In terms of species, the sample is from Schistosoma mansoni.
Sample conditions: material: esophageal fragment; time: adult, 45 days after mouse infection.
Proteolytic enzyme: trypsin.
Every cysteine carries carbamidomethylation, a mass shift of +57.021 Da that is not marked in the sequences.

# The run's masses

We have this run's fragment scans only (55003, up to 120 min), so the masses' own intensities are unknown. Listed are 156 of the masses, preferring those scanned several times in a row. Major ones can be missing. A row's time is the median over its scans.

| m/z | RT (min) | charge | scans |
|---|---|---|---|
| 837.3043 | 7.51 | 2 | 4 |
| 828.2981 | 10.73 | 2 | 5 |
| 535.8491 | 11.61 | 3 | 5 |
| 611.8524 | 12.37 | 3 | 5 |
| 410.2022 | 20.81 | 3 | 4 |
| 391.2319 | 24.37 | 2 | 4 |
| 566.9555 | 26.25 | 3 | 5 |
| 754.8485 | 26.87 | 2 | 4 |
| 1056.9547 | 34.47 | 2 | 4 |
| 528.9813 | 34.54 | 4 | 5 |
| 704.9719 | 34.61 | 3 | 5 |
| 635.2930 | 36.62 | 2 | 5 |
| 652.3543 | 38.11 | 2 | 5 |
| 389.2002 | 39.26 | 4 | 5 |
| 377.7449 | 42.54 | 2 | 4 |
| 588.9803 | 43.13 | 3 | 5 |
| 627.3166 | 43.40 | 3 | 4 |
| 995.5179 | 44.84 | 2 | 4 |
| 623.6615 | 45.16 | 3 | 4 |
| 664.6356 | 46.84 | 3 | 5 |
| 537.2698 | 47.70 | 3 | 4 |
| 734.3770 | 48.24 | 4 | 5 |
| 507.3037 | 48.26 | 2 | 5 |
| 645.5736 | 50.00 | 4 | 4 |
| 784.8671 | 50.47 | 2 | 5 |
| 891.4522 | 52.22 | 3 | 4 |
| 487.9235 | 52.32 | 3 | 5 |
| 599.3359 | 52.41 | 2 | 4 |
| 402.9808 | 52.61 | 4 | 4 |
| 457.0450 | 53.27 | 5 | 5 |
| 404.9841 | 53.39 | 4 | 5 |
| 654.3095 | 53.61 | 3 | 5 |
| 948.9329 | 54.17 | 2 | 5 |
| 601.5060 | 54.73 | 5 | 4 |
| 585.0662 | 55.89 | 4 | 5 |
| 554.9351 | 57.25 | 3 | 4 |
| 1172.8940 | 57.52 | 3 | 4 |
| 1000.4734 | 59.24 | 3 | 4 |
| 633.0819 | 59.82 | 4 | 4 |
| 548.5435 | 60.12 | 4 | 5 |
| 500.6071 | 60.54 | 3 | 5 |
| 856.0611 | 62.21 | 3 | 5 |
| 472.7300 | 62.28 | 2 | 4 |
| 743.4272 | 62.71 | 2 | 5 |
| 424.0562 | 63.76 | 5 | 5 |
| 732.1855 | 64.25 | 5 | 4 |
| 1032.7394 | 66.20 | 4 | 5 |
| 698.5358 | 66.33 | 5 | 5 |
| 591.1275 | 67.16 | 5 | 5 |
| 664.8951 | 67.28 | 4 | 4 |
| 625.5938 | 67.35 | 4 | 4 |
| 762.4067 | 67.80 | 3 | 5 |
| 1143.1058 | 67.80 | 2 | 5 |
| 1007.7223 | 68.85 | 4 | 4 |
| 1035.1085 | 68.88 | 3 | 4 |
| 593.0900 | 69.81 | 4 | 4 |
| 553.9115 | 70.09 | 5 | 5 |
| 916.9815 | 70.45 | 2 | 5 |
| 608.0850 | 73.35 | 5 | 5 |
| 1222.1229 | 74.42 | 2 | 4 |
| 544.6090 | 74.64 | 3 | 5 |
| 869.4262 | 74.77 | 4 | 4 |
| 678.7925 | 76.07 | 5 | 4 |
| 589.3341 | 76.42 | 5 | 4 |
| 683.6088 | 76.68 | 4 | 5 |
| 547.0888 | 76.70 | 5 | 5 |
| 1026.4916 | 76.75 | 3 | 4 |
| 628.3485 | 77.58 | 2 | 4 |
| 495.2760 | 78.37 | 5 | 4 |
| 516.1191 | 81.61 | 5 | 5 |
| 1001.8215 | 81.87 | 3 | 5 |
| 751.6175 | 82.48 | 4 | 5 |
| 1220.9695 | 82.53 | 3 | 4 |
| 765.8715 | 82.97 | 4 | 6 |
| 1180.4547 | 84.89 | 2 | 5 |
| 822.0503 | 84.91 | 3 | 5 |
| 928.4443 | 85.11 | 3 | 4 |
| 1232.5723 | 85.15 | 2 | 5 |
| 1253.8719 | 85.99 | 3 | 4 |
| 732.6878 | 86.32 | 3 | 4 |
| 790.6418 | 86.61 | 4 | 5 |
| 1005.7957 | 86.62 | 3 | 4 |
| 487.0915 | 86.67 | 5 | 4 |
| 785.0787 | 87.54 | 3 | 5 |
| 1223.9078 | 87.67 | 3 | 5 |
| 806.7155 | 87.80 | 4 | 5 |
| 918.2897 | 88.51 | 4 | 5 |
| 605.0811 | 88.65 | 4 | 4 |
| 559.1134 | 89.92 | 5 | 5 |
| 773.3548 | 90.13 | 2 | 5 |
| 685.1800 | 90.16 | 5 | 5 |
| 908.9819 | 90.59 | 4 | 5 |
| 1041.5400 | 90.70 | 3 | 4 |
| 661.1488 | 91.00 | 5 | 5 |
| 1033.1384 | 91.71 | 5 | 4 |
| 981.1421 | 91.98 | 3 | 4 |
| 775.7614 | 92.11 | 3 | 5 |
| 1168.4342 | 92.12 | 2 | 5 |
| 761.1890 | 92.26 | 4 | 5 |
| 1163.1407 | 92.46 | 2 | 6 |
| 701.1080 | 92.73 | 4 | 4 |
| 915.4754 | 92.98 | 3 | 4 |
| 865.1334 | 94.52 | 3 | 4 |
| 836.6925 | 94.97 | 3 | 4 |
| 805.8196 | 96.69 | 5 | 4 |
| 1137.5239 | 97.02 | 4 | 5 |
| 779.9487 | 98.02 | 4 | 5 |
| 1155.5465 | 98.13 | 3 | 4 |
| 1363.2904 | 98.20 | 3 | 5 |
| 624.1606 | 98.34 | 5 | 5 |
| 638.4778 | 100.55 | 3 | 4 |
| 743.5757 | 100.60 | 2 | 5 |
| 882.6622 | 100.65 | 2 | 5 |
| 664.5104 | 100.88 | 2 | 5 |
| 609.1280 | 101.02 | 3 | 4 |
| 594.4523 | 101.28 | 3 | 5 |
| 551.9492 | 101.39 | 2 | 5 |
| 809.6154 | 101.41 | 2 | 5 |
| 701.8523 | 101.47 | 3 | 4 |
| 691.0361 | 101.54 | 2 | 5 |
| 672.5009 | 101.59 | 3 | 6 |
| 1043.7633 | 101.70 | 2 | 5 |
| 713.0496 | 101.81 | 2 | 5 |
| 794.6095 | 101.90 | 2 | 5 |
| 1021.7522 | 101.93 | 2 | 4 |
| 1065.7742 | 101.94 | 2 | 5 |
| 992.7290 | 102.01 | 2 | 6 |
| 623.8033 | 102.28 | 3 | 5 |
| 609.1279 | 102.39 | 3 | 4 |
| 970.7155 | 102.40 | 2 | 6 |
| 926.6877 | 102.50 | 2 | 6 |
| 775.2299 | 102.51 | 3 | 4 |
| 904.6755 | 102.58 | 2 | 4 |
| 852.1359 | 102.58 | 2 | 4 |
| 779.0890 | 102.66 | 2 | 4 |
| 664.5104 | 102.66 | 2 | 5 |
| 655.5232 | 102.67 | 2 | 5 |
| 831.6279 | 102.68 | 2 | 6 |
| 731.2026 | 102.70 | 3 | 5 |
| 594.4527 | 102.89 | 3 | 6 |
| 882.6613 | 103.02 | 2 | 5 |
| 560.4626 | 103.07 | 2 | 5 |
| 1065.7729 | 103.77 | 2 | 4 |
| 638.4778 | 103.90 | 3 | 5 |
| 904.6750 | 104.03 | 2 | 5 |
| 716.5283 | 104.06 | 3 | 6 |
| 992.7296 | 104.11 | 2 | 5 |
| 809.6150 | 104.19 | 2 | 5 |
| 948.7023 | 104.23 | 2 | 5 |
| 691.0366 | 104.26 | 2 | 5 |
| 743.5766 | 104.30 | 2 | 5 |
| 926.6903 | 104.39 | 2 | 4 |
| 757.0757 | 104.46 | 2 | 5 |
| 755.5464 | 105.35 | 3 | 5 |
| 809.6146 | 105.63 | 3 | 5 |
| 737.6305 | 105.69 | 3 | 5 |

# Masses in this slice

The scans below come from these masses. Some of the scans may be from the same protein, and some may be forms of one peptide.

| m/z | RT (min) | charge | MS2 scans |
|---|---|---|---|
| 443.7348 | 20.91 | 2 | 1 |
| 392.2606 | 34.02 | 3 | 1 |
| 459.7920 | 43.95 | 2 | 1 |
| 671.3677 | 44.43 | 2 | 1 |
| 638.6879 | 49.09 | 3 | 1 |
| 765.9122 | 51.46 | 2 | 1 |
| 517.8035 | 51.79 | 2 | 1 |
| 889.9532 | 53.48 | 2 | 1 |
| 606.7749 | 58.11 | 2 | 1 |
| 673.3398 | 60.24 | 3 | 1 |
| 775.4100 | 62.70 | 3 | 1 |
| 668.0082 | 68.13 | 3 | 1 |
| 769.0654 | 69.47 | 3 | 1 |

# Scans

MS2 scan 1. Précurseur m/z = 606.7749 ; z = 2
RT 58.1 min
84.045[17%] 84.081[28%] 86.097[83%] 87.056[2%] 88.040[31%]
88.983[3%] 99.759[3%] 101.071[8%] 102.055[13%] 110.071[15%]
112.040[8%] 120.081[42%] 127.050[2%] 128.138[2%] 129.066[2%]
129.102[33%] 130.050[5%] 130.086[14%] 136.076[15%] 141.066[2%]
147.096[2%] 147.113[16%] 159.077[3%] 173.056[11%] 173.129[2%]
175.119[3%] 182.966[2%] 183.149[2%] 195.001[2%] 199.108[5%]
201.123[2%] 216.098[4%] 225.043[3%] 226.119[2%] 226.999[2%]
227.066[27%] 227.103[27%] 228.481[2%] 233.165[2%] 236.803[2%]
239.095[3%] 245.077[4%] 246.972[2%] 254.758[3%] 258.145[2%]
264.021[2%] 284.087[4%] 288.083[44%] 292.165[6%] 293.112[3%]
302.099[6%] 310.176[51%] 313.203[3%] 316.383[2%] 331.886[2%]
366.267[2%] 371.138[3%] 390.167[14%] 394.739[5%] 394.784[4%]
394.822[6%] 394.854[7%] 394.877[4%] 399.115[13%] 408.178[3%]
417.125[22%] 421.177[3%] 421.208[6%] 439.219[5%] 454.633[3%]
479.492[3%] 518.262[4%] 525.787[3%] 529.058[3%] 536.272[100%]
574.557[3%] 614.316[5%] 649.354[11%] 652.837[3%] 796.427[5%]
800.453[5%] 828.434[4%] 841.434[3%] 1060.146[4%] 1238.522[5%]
Matched peaks: {"147.113": "y1", "310.176": "y2", "439.219": "y3", "536.272": "y4", "649.354": "y5", "796.427": "y6", "130.050": "b1", "245.077": "b2", "302.099": "b3", "417.125": "b4", "129.102": "y1-H2O", "130.086": "y1-NH3", "292.165": "y2-H2O", "421.208": "y3-H2O", "518.262": "y4-H2O", "227.066": "b2-H2O", "284.087": "b3-H2O", "399.115": "b4-H2O", "102.055": "a1", "173.056": "int DG", "199.108": "int PE-CO", "227.103": "int PE", "288.083": "int DGD", "293.112": "int EY", "390.167": "int PEY", "84.045": "Imm-E-H2O", "84.081": "Imm-K-NH3", "86.097": "Imm-L/I", "88.040": "Imm-D", "120.081": "Imm-F", "136.076": "Imm-Y"}
Putative IDs:
* (ac)-SDGDFIPEYK (0.99)
Source protein: Galactokinase (A0A3Q0KI55)

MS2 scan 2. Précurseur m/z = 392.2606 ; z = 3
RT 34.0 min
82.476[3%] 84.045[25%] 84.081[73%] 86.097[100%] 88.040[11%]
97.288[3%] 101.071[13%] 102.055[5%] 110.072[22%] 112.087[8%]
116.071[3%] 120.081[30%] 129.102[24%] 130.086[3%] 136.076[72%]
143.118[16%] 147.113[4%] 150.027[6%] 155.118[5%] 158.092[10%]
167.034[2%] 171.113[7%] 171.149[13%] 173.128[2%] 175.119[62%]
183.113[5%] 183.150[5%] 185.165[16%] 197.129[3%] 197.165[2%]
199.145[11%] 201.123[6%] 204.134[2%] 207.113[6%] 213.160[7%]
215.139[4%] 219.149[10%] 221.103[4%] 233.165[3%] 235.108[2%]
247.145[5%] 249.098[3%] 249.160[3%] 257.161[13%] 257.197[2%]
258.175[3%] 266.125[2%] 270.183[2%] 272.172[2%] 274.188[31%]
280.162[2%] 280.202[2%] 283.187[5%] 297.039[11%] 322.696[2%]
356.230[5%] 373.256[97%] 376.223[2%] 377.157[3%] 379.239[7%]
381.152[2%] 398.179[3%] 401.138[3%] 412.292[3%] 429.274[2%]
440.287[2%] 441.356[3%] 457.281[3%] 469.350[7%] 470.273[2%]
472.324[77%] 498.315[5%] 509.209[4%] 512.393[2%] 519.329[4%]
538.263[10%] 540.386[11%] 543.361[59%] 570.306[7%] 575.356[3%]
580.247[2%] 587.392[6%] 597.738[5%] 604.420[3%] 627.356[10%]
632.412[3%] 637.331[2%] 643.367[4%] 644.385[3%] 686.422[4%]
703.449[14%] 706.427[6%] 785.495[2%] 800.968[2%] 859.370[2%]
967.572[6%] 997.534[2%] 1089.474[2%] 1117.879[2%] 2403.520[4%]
Matched peaks: {"175.119": "y1", "274.188": "y2", "373.256": "y3", "472.324": "y4", "543.361": "y5", "706.427": "y6", "257.197": "b2", "129.102": "b2^2", "469.350": "b4", "632.412": "b5", "703.449": "b6", "158.092": "y1-NH3", "257.161": "y2-NH3", "356.230": "y3-NH3", "686.422": "b6-NH3", "785.495": "b7-NH3", "441.356": "a4", "604.420": "a5", "143.118": "int AV-CO", "171.113": "int AV", "171.149": "int VV-CO", "185.165": "int VL-CO", "199.145": "int VV", "207.113": "int YA-CO", "213.160": "int VL", "235.108": "int YA", "270.183": "int AVV", "376.223": "int VLY", "84.081": "Imm-K-NH3", "86.097": "Imm-L/I", "112.087": "Imm-R-NH3", "136.076": "Imm-Y"}
Putative IDs:
* KKVLYAVVVR (0.99)
Source protein: Large ribosomal subunit protein uL14 (G4V5P5)
Probable co-eluting peptide: DQHQAQVIEALRR, charge 4, m/z 391.71; its peaks: b3 381.152, b4 509.209, b5 580.247, y5 644.385

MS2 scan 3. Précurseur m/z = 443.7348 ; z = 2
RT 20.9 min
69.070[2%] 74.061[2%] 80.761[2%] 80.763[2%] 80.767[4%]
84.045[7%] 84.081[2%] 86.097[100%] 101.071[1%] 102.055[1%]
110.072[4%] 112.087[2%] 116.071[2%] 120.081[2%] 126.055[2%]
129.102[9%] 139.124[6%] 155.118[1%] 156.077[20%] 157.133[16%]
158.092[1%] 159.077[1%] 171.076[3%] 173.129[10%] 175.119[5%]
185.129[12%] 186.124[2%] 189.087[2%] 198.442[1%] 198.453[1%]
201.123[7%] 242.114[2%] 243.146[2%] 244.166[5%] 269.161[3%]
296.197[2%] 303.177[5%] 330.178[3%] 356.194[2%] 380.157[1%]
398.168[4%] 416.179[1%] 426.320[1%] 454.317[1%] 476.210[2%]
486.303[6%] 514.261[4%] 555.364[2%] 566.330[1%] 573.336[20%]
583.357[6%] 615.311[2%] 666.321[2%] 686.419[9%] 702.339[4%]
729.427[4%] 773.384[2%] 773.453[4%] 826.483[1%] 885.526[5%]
Matched peaks: {"156.077": "y1", "269.161": "y2", "356.194": "y3", "514.261": "y5", "615.311": "y6", "702.339": "y7", "773.384": "y8", "185.129": "b2", "157.133": "a2", "244.166": "a3", "159.077": "int AS", "171.076": "int ST-H2O", "173.129": "int SI-CO", "189.087": "int ST", "201.123": "int SI", "74.061": "Imm-T", "86.097": "Imm-L/I", "110.072": "Imm-H"}
Putative IDs:
* IASTASSIH (0.99)
Source protein: Large ribosomal subunit protein uL14 (G4V5P5)

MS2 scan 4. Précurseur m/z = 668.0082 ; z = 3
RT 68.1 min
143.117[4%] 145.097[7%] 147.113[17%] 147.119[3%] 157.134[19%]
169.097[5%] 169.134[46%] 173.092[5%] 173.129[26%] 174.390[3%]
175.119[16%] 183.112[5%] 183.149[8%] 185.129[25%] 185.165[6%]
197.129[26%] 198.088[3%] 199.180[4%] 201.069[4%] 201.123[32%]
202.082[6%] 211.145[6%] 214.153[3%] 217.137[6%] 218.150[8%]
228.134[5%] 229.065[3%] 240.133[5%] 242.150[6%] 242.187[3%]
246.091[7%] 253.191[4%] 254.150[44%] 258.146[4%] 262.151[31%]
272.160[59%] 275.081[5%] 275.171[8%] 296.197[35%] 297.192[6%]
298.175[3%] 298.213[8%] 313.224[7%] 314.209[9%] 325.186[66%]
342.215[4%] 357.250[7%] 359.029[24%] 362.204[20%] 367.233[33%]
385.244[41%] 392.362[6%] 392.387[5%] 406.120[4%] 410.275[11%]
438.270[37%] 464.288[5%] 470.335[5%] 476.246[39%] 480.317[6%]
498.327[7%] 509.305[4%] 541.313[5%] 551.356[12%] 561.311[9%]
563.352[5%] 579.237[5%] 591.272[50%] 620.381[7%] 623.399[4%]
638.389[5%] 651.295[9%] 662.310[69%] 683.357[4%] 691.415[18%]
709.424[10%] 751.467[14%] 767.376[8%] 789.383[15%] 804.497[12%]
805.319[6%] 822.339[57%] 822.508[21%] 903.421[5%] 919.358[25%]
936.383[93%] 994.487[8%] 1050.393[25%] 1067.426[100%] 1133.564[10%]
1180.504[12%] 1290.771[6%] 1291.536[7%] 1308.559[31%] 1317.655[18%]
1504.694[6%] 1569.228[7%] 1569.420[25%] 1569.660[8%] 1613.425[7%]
Matched peaks: {"147.113": "y1", "218.150": "y2", "275.171": "y3", "362.204": "y4", "476.246": "y5", "591.272": "y6", "662.310": "y7", "822.339": "y8", "936.383": "y9", "1067.426": "y10", "1180.504": "y11", "1308.559": "y13", "1504.694": "y15", "201.123": "b2", "314.209": "b3", "385.244": "b4", "498.327": "b5", "751.467": "b8", "822.508": "b9", "258.146": "y3-NH3", "173.092": "y4-NH3^2", "805.319": "y8-NH3", "919.358": "y9-NH3", "1050.393": "y10-NH3", "1291.536": "y13-NH3", "183.112": "b2-H2O", "296.197": "b3-H2O", "367.233": "b4-H2O", "480.317": "b5-H2O", "804.497": "b9-H2O", "173.129": "a2", "357.250": "a4", "470.335": "a5", "157.134": "int LA-CO", "169.134": "int PV-CO", "183.149": "int LP-CO", "185.129": "int LA", "197.129": "int PV", "202.082": "int NS", "211.145": "int LP", "228.134": "int VGA", "242.150": "int GAI", "246.091": "int MN", "254.150": "int PVG", "272.160": "int SLA", "275.081": "int NC", "298.213": "int LAL", "325.186": "int PVGA", "406.120": "int MNC", "438.270": "int PVGAI"}
Putative IDs:
* ISLALPVGAIMNCADNSGAK (0.99)
Source protein: Large ribosomal subunit protein uL14 (G4V5P5)

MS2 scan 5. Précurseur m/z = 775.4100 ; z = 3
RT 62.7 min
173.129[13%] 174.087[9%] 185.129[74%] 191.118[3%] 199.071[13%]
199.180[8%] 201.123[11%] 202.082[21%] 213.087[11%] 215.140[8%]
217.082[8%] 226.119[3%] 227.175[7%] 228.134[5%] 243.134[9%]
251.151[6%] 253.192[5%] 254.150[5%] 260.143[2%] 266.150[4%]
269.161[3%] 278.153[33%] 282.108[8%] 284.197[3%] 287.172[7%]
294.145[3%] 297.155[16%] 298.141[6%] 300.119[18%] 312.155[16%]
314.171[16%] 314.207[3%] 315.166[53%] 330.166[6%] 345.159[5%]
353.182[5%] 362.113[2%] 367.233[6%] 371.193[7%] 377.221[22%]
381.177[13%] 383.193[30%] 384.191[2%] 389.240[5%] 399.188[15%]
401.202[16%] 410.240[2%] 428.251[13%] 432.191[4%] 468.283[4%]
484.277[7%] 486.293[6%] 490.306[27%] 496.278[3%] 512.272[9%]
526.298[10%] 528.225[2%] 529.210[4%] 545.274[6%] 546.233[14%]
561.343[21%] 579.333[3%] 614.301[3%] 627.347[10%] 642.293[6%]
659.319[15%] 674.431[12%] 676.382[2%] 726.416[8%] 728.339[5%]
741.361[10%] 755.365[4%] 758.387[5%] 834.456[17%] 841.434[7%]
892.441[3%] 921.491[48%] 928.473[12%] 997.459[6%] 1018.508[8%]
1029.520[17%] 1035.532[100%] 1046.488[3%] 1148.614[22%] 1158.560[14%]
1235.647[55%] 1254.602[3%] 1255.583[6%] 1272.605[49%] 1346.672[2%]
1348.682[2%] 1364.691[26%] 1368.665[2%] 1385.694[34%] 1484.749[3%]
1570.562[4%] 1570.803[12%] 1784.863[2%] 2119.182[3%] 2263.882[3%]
Matched peaks: {"389.240": "y3", "526.298": "y4", "627.347": "y5", "726.416": "y6", "841.434": "y7", "928.473": "y8", "1029.520": "y9", "1158.560": "y10", "1272.605": "y11", "1385.694": "y12", "1484.749": "y13", "892.441": "y16^2", "202.082": "b2", "315.166": "b3", "428.251": "b4", "1254.602": "y11-H2O", "1255.583": "y11-NH3", "1368.665": "y12-NH3", "297.155": "b3-H2O", "298.141": "b3-NH3", "410.240": "b4-H2O", "174.087": "a2", "287.172": "a3", "282.108": "int PDS-H2O", "300.119": "int PDS", "314.207": "int SLL", "399.188": "int PDSV", "512.272": "int PDSVI"}
Putative IDs:
* NSLLLPDSVINETSDVTHLEK (0.90)
Source protein: Acetyl-CoA carboxylase (A0A3Q0KKN1)

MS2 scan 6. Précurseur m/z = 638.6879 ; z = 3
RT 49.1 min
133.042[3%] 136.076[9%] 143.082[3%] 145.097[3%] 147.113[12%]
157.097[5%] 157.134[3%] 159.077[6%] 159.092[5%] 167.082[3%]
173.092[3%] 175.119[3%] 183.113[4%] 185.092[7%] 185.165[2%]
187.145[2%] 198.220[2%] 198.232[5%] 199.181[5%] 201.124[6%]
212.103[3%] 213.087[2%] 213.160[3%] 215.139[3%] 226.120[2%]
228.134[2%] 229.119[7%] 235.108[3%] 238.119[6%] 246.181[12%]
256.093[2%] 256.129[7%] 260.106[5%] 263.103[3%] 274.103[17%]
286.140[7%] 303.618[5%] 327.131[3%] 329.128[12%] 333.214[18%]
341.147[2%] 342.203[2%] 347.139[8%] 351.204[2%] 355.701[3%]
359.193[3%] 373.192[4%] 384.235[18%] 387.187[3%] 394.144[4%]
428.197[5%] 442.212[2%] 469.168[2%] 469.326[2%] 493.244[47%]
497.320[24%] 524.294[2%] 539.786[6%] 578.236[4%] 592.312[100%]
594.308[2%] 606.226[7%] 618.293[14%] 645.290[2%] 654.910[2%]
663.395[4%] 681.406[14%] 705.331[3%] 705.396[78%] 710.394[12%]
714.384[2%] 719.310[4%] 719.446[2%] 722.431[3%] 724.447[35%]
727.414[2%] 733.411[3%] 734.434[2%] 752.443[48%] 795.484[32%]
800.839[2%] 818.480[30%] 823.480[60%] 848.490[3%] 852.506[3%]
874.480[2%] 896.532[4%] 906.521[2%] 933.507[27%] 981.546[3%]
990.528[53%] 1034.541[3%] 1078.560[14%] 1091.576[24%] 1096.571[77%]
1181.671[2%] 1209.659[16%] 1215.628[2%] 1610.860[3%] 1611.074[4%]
Matched peaks: {"147.113": "y1", "246.181": "y2", "333.214": "y3", "493.244": "y4", "592.312": "y5", "705.396": "y6", "818.480": "y7", "933.507": "y8", "990.528": "y9", "1091.576": "y10", "228.134": "b2", "384.235": "b3", "497.320": "b4", "681.406": "b6", "752.443": "b7", "823.480": "b8", "981.546": "b10", "1096.571": "b11", "1209.659": "b12", "238.119": "y4-H2O^2", "663.395": "b6-H2O", "734.434": "b7-H2O", "906.521": "b9-H2O", "1078.560": "b11-H2O", "539.786": "b11-H2O^2", "469.326": "a4", "724.447": "a7", "795.484": "a8", "1181.671": "a12", "143.082": "int AA", "145.097": "int AT-CO", "157.097": "int PS-CO", "159.077": "int SA", "167.082": "int PS-H2O", "173.092": "int AT", "185.092": "int PS", "185.165": "int IV-CO", "201.124": "int DL-CO", "213.160": "int IV", "229.119": "int DL", "256.093": "int TGD-H2O", "256.129": "int PSA", "260.106": "int VC", "274.103": "int TGD", "286.140": "int GDL", "329.128": "int VCS-H2O", "342.203": "int DLI", "347.139": "int VCS", "373.192": "int IVC", "387.187": "int TGDL", "133.042": "Imm-C(cam)"}
Putative IDs:
* LNRLPSAATGDLIVCSVK (0.99)
Source protein: Large ribosomal subunit protein uL14 (G4V5P5)

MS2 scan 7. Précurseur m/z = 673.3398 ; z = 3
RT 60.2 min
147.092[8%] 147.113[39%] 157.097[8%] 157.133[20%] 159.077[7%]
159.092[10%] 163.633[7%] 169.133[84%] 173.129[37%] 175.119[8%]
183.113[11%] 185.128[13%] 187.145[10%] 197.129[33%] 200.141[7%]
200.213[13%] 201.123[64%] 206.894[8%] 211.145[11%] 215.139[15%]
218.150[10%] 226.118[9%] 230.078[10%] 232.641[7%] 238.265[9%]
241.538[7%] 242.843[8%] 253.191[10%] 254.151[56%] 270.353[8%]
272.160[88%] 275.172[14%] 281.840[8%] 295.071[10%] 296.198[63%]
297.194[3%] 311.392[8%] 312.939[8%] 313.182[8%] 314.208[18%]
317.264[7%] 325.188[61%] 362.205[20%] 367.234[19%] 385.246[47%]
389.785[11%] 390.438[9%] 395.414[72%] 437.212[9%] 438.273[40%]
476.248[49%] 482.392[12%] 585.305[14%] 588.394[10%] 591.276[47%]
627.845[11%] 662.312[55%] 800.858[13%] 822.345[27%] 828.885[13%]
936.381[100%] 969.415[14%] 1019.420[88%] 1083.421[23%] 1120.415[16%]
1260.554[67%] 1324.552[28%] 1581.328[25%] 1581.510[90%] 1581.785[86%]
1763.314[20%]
Against scan 4, the neutral mass is about 15.99 Da heavier. Recurring here: that scan's y2, y3, y4, y5, y6, y7, y8 and y9. Shifted by that mass: scan 4's y10 to 1083.421, y13 to 1324.552.
Matched peaks: {"147.113": "y1", "218.150": "y2", "275.172": "y3", "362.205": "y4", "476.248": "y5", "591.276": "y6", "662.312": "y7", "822.345": "y8", "936.381": "y9", "1083.421": "y10", "1324.552": "y13", "201.123": "b2", "314.208": "b3", "385.246": "b4", "200.141": "y2-H2O", "1019.420": "y10-CH4SO", "183.113": "b2-H2O", "296.198": "b3-H2O", "367.234": "b4-H2O", "173.129": "a2", "254.151": "int PVG", "272.160": "int SLA", "325.188": "int PVGA", "438.273": "int PVGAI", "585.305": "int PVGAIM(ox)"}
Putative IDs:
* ISLALPVGAIM(ox)NCADNSGAK (0.99)
Source protein: Large ribosomal subunit protein uL14 (G4V5P5)

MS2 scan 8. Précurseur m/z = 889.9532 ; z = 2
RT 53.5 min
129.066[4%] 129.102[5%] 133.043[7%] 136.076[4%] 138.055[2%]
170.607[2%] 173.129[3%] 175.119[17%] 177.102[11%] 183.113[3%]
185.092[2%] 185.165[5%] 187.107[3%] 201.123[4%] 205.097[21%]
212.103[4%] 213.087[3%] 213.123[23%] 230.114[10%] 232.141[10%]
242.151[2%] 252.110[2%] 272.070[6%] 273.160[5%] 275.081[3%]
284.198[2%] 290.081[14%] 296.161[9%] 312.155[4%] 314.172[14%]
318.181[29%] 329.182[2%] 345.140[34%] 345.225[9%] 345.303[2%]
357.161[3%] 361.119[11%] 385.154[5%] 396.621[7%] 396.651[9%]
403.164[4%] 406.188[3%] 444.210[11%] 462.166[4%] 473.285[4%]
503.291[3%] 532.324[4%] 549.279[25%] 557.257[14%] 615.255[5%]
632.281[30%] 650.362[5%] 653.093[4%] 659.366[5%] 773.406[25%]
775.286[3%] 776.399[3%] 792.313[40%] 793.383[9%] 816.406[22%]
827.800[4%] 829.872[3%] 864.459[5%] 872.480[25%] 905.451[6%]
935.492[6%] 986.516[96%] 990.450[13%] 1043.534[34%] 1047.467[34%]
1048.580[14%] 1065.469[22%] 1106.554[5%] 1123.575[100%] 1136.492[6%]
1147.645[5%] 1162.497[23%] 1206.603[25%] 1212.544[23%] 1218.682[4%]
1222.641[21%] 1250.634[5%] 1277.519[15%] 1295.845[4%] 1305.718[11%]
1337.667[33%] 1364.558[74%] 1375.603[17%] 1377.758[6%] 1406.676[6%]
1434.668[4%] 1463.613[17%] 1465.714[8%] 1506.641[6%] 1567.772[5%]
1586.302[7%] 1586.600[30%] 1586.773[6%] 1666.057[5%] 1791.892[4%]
Matched peaks: {"175.119": "y1", "232.141": "y2", "345.225": "y3", "473.285": "y4", "659.366": "y5", "773.406": "y6", "872.480": "y7", "986.516": "y8", "1123.575": "y9", "1222.641": "y10", "1337.667": "y11", "1465.714": "y12", "213.123": "b2", "314.172": "b3", "557.257": "b5", "793.383": "b7", "1434.668": "b12", "1106.554": "y9-NH3", "296.161": "b3-H2O", "1586.773": "b14-H2O", "1406.676": "a12", "329.182": "int VTQ", "345.140": "int TQD", "444.210": "int VTQD"}
Putative IDs:
* (ac)-AVTQDVHNVNWQLGR (0.99)
Source protein: Acetyl-CoA carboxylase (A0A3Q0KKN1)
Probable co-eluting peptide: GFLVSDDGVVCPECAR, charge 2, m/z 890.90; its peaks: b2 205.097, b3 318.181, y3 406.188, y5 632.281, y6 792.313, y8 990.450, y9 1047.467, y10 1162.497, y11 1277.519, y12 1364.558

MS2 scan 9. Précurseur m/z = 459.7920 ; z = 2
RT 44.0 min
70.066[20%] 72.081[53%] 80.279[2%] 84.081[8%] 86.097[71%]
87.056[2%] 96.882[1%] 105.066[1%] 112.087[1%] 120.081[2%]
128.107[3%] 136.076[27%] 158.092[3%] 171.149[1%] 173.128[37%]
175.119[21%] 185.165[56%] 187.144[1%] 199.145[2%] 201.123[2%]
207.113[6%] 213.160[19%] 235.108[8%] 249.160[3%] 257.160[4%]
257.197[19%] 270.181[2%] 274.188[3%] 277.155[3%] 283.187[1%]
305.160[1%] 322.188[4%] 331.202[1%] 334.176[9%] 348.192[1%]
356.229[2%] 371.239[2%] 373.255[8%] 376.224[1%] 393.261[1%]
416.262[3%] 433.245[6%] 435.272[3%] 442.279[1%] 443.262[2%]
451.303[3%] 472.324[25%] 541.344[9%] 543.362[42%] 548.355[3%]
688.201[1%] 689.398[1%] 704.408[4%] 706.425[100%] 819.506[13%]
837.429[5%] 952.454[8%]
Against scan 2, this peptide measures about 256.19 Da lighter. The peaks in common include that scan's y1, y2, y3, y4, y5 and y6. Shifted by that mass: that scan's b4 to 213.160 (b2 here), b5 to 376.224 (b3 here).
Matched peaks: {"175.119": "y1", "274.188": "y2", "373.255": "y3", "472.324": "y4", "543.362": "y5", "706.425": "y6", "819.506": "y7", "213.160": "b2", "376.224": "b3", "158.092": "y1-NH3", "257.160": "y2-NH3", "356.229": "y3-NH3", "689.398": "y6-NH3", "185.165": "a2", "171.149": "int VV-CO", "199.145": "int VV", "207.113": "int YA-CO", "235.108": "int YA", "249.160": "int LY-CO", "270.181": "int AVV", "277.155": "int LY", "334.176": "int YAV", "348.192": "int LYA", "433.245": "int YAVV", "72.081": "Imm-V", "86.097": "Imm-L/I", "112.087": "Imm-R-NH3", "136.076": "Imm-Y"}
Putative IDs:
* VLYAVVVR (0.99)
Source protein: Large ribosomal subunit protein uL14 (G4V5P5)
Probable co-eluting peptide: SIPKDCELIFR, charge 3, m/z 459.91; its peaks: b2 201.123, y2 322.188, y3 435.272, y4 548.355, y6 837.429, y7 952.454

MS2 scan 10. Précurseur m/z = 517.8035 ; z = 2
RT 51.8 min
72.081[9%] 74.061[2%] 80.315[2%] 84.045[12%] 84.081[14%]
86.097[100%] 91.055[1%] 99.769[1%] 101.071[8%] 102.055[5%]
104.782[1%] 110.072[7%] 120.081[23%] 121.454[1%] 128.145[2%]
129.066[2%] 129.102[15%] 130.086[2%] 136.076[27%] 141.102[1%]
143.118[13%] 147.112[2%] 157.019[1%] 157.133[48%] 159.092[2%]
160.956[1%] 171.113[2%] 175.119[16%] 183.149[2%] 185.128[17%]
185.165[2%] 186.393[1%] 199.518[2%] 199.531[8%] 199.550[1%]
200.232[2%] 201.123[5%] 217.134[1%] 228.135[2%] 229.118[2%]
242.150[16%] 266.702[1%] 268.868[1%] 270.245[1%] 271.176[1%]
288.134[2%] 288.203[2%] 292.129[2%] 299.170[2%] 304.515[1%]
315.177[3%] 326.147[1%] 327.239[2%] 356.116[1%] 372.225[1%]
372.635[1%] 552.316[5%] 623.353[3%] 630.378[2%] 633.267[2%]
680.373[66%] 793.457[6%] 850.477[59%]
Matched peaks: {"175.119": "y1", "552.316": "y4", "623.353": "y5", "680.373": "y6", "793.457": "y7", "850.477": "y8", "185.128": "b2", "242.150": "b3", "372.225": "y3-NH3", "157.133": "a2", "101.071": "int GA-CO", "129.066": "int GA", "143.118": "int IG-CO", "171.113": "int IG", "228.135": "int GIG", "292.129": "int GAY", "299.170": "int GIGA", "74.061": "Imm-T", "86.097": "Imm-L/I", "136.076": "Imm-Y"}
Putative IDs:
* AIGIGAYLTR (0.95)
Source protein: Acetyl-CoA carboxylase (A0A3Q0KKN1)

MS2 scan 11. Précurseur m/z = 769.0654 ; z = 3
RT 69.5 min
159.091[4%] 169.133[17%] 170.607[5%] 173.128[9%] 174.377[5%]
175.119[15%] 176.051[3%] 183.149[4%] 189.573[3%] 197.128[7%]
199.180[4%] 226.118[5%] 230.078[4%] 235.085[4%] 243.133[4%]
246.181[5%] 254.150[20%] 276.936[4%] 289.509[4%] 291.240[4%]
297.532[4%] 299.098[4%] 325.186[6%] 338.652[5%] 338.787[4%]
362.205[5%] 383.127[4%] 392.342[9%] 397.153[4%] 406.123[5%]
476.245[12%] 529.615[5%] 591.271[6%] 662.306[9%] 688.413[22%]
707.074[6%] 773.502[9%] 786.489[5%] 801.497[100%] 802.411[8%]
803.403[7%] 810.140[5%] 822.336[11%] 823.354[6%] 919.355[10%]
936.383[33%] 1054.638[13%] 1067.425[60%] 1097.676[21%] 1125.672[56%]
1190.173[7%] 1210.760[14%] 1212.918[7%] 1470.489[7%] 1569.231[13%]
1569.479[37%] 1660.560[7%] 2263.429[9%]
Against scan 4, the neutral mass is about 303.17 Da heavier. Recurring here: that scan's y4, y5, y6, y7, y8, y9 and y10. Shifted by that mass: that scan's b4 to 688.413 (b6 here), b5 to 801.497 (b7 here), b8 to 1054.638 (b10 here), b9 to 1125.672 (b11 here).
Matched peaks: {"362.205": "y4", "476.245": "y5", "591.271": "y6", "662.306": "y7", "822.336": "y8", "936.383": "y9", "1067.425": "y10", "688.413": "b6", "801.497": "b7", "1054.638": "b10", "1125.672": "b11", "919.355": "y9-NH3", "773.502": "a7", "1097.676": "a11", "169.133": "int PV-CO", "197.128": "int PV", "230.078": "int DN", "254.150": "int PVG", "325.186": "int PVGA", "406.123": "int MNC"}
Putative IDs:
* FRISLALPVGAIMNCADNSGAK (0.99)
Source protein: Large ribosomal subunit protein uL14 (G4V5P5)

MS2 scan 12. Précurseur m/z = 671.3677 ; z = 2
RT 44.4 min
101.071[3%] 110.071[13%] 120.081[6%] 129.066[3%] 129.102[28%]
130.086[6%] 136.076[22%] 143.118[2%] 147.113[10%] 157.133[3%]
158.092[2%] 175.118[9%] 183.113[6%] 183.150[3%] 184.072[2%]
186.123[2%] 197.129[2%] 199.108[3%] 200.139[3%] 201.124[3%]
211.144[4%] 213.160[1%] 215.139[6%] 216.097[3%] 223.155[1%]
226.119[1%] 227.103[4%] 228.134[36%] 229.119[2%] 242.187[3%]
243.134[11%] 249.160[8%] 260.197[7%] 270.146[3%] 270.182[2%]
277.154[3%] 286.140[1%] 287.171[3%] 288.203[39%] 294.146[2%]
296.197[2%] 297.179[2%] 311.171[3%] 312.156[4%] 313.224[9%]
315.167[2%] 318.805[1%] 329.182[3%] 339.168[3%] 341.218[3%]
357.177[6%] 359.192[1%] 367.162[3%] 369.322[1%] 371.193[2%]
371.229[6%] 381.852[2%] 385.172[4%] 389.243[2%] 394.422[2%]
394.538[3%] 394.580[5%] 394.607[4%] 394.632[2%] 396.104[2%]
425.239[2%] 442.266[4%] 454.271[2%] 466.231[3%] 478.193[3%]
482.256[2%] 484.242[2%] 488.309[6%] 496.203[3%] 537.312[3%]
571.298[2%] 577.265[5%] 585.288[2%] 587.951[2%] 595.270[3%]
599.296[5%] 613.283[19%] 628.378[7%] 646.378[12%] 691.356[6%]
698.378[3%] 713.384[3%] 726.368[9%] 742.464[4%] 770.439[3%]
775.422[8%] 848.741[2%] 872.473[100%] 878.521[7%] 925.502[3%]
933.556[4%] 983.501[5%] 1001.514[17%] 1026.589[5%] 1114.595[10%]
Matched peaks: {"147.113": "y1", "260.197": "y2", "389.243": "y3", "488.309": "y4", "646.378": "y6", "775.422": "y7", "872.473": "y8", "1001.514": "y9", "1114.595": "y10", "129.066": "b2", "228.134": "b3", "341.218": "b4", "129.102": "y1-H2O", "130.086": "y1-NH3", "242.187": "y2-H2O", "371.229": "y3-H2O", "983.501": "y9-H2O", "101.071": "a2", "200.139": "a3", "313.224": "a4", "270.182": "int GVL", "385.172": "int PEGT", "484.242": "int PEGTV", "613.283": "int PEGTVE"}
Putative IDs:
* AGVLEPEGTVEIK (0.99)
Source protein: Acetyl-CoA carboxylase (A0A3Q0KKN1)

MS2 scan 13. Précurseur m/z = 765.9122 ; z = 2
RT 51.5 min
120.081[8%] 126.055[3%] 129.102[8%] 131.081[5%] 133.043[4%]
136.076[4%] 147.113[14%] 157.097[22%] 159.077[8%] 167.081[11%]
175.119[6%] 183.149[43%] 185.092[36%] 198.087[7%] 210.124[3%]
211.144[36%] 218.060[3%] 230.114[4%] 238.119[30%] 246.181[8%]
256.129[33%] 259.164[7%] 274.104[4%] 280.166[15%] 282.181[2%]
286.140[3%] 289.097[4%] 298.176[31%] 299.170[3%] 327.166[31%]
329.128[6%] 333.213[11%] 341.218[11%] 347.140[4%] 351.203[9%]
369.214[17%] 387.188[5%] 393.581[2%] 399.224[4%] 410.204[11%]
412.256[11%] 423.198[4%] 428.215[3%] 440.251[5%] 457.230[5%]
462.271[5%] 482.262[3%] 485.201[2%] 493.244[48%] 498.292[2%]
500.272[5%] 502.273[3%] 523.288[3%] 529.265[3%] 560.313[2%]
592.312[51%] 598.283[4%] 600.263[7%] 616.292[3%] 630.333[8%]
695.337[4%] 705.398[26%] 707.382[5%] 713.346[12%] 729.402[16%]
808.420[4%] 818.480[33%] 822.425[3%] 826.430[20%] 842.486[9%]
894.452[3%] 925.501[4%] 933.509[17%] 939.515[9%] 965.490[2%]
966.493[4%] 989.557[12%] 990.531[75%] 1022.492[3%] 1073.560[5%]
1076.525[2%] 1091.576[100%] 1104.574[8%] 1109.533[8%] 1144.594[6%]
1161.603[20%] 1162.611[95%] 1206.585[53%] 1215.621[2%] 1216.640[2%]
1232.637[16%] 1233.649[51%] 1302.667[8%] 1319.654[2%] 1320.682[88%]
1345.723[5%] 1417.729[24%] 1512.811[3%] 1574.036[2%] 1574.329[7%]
Against scan 6, the neutral mass is about 383.23 Da lighter. Recurring here: scan 6's y3, y4, y5, y6, y7, y8, y9 and y10. Shifted by that mass: that scan's b6 to 298.176 (b3 here), b7 to 369.214 (b4 here), b8 to 440.251 (b5 here), b11 to 713.346 (b8 here), b12 to 826.430 (b9 here).
Matched peaks: {"147.113": "y1", "246.181": "y2", "333.213": "y3", "493.244": "y4", "592.312": "y5", "705.398": "y6", "818.480": "y7", "933.509": "y8", "990.531": "y9", "1091.576": "y10", "1162.611": "y11", "1233.649": "y12", "1320.682": "y13", "1417.729": "y14", "211.144": "b2", "298.176": "b3", "369.214": "b4", "440.251": "b5", "713.346": "b8", "826.430": "b9", "939.515": "b10", "129.102": "y1-H2O", "1073.560": "y10-H2O", "1144.594": "y11-H2O", "1302.667": "y13-H2O", "280.166": "b3-H2O", "351.203": "b4-H2O", "523.288": "b6-H2O", "695.337": "b8-H2O", "808.420": "b9-H2O", "183.149": "a2", "341.218": "a4", "412.256": "a5", "131.081": "int SA-CO", "157.097": "int PS-CO", "159.077": "int SA", "167.081": "int PS-H2O", "185.092": "int PS", "230.114": "int SAA", "238.119": "int PSA-H2O", "256.129": "int PSA", "274.104": "int TGD", "286.140": "int GDL", "327.166": "int PSAA", "329.128": "int VCS-H2O", "347.140": "int VCS", "387.188": "int TGDL", "399.224": "int GDLI", "428.215": "int PSAAT", "133.043": "Imm-C(cam)"}
Putative IDs:
* LPSAATGDLIVCSVK (0.99)
Source protein: Large ribosomal subunit protein uL14 (G4V5P5)

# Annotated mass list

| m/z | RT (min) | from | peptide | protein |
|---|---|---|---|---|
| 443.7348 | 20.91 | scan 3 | IASTASSIH | Large ribosomal subunit protein uL14 (G4V5P5) |
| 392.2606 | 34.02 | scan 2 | KKVLYAVVVR | Large ribosomal subunit protein uL14 (G4V5P5) |
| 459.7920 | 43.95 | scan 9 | VLYAVVVR | Large ribosomal subunit protein uL14 (G4V5P5) |
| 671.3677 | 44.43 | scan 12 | AGVLEPEGTVEIK | Acetyl-CoA carboxylase (A0A3Q0KKN1) |
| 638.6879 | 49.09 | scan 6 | LNRLPSAATGDLIVCSVK | Large ribosomal subunit protein uL14 (G4V5P5) |
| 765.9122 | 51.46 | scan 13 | LPSAATGDLIVCSVK | Large ribosomal subunit protein uL14 (G4V5P5) |
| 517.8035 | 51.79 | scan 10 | AIGIGAYLTR | Acetyl-CoA carboxylase (A0A3Q0KKN1) |
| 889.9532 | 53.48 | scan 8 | (ac)-AVTQDVHNVNWQLGR | Acetyl-CoA carboxylase (A0A3Q0KKN1) |
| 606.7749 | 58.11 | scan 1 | (ac)-SDGDFIPEYK | Galactokinase (A0A3Q0KI55) |
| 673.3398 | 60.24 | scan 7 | ISLALPVGAIM(ox)NCADNSGAK | Large ribosomal subunit protein uL14 (G4V5P5) |
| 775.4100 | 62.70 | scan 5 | NSLLLPDSVINETSDVTHLEK | Acetyl-CoA carboxylase (A0A3Q0KKN1) |
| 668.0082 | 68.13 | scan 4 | ISLALPVGAIMNCADNSGAK | Large ribosomal subunit protein uL14 (G4V5P5) |
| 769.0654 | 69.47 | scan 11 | FRISLALPVGAIMNCADNSGAK | Large ribosomal subunit protein uL14 (G4V5P5) |

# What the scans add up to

- Scans 2, 3, 4, 6, 7, 9, 11 and 13: 7 peptides of Large ribosomal subunit protein uL14 (G4V5P5). These scans cover residues 14-35, 49-66, 74-83 and 132-140 of its 140 residues.
- Scans 5, 8, 10 and 12: 4 peptides of Acetyl-CoA carboxylase (A0A3Q0KKN1). These scans cover residues 2-16, 1528-1548, 2085-2094 and 2441-2453 of its 2923 residues.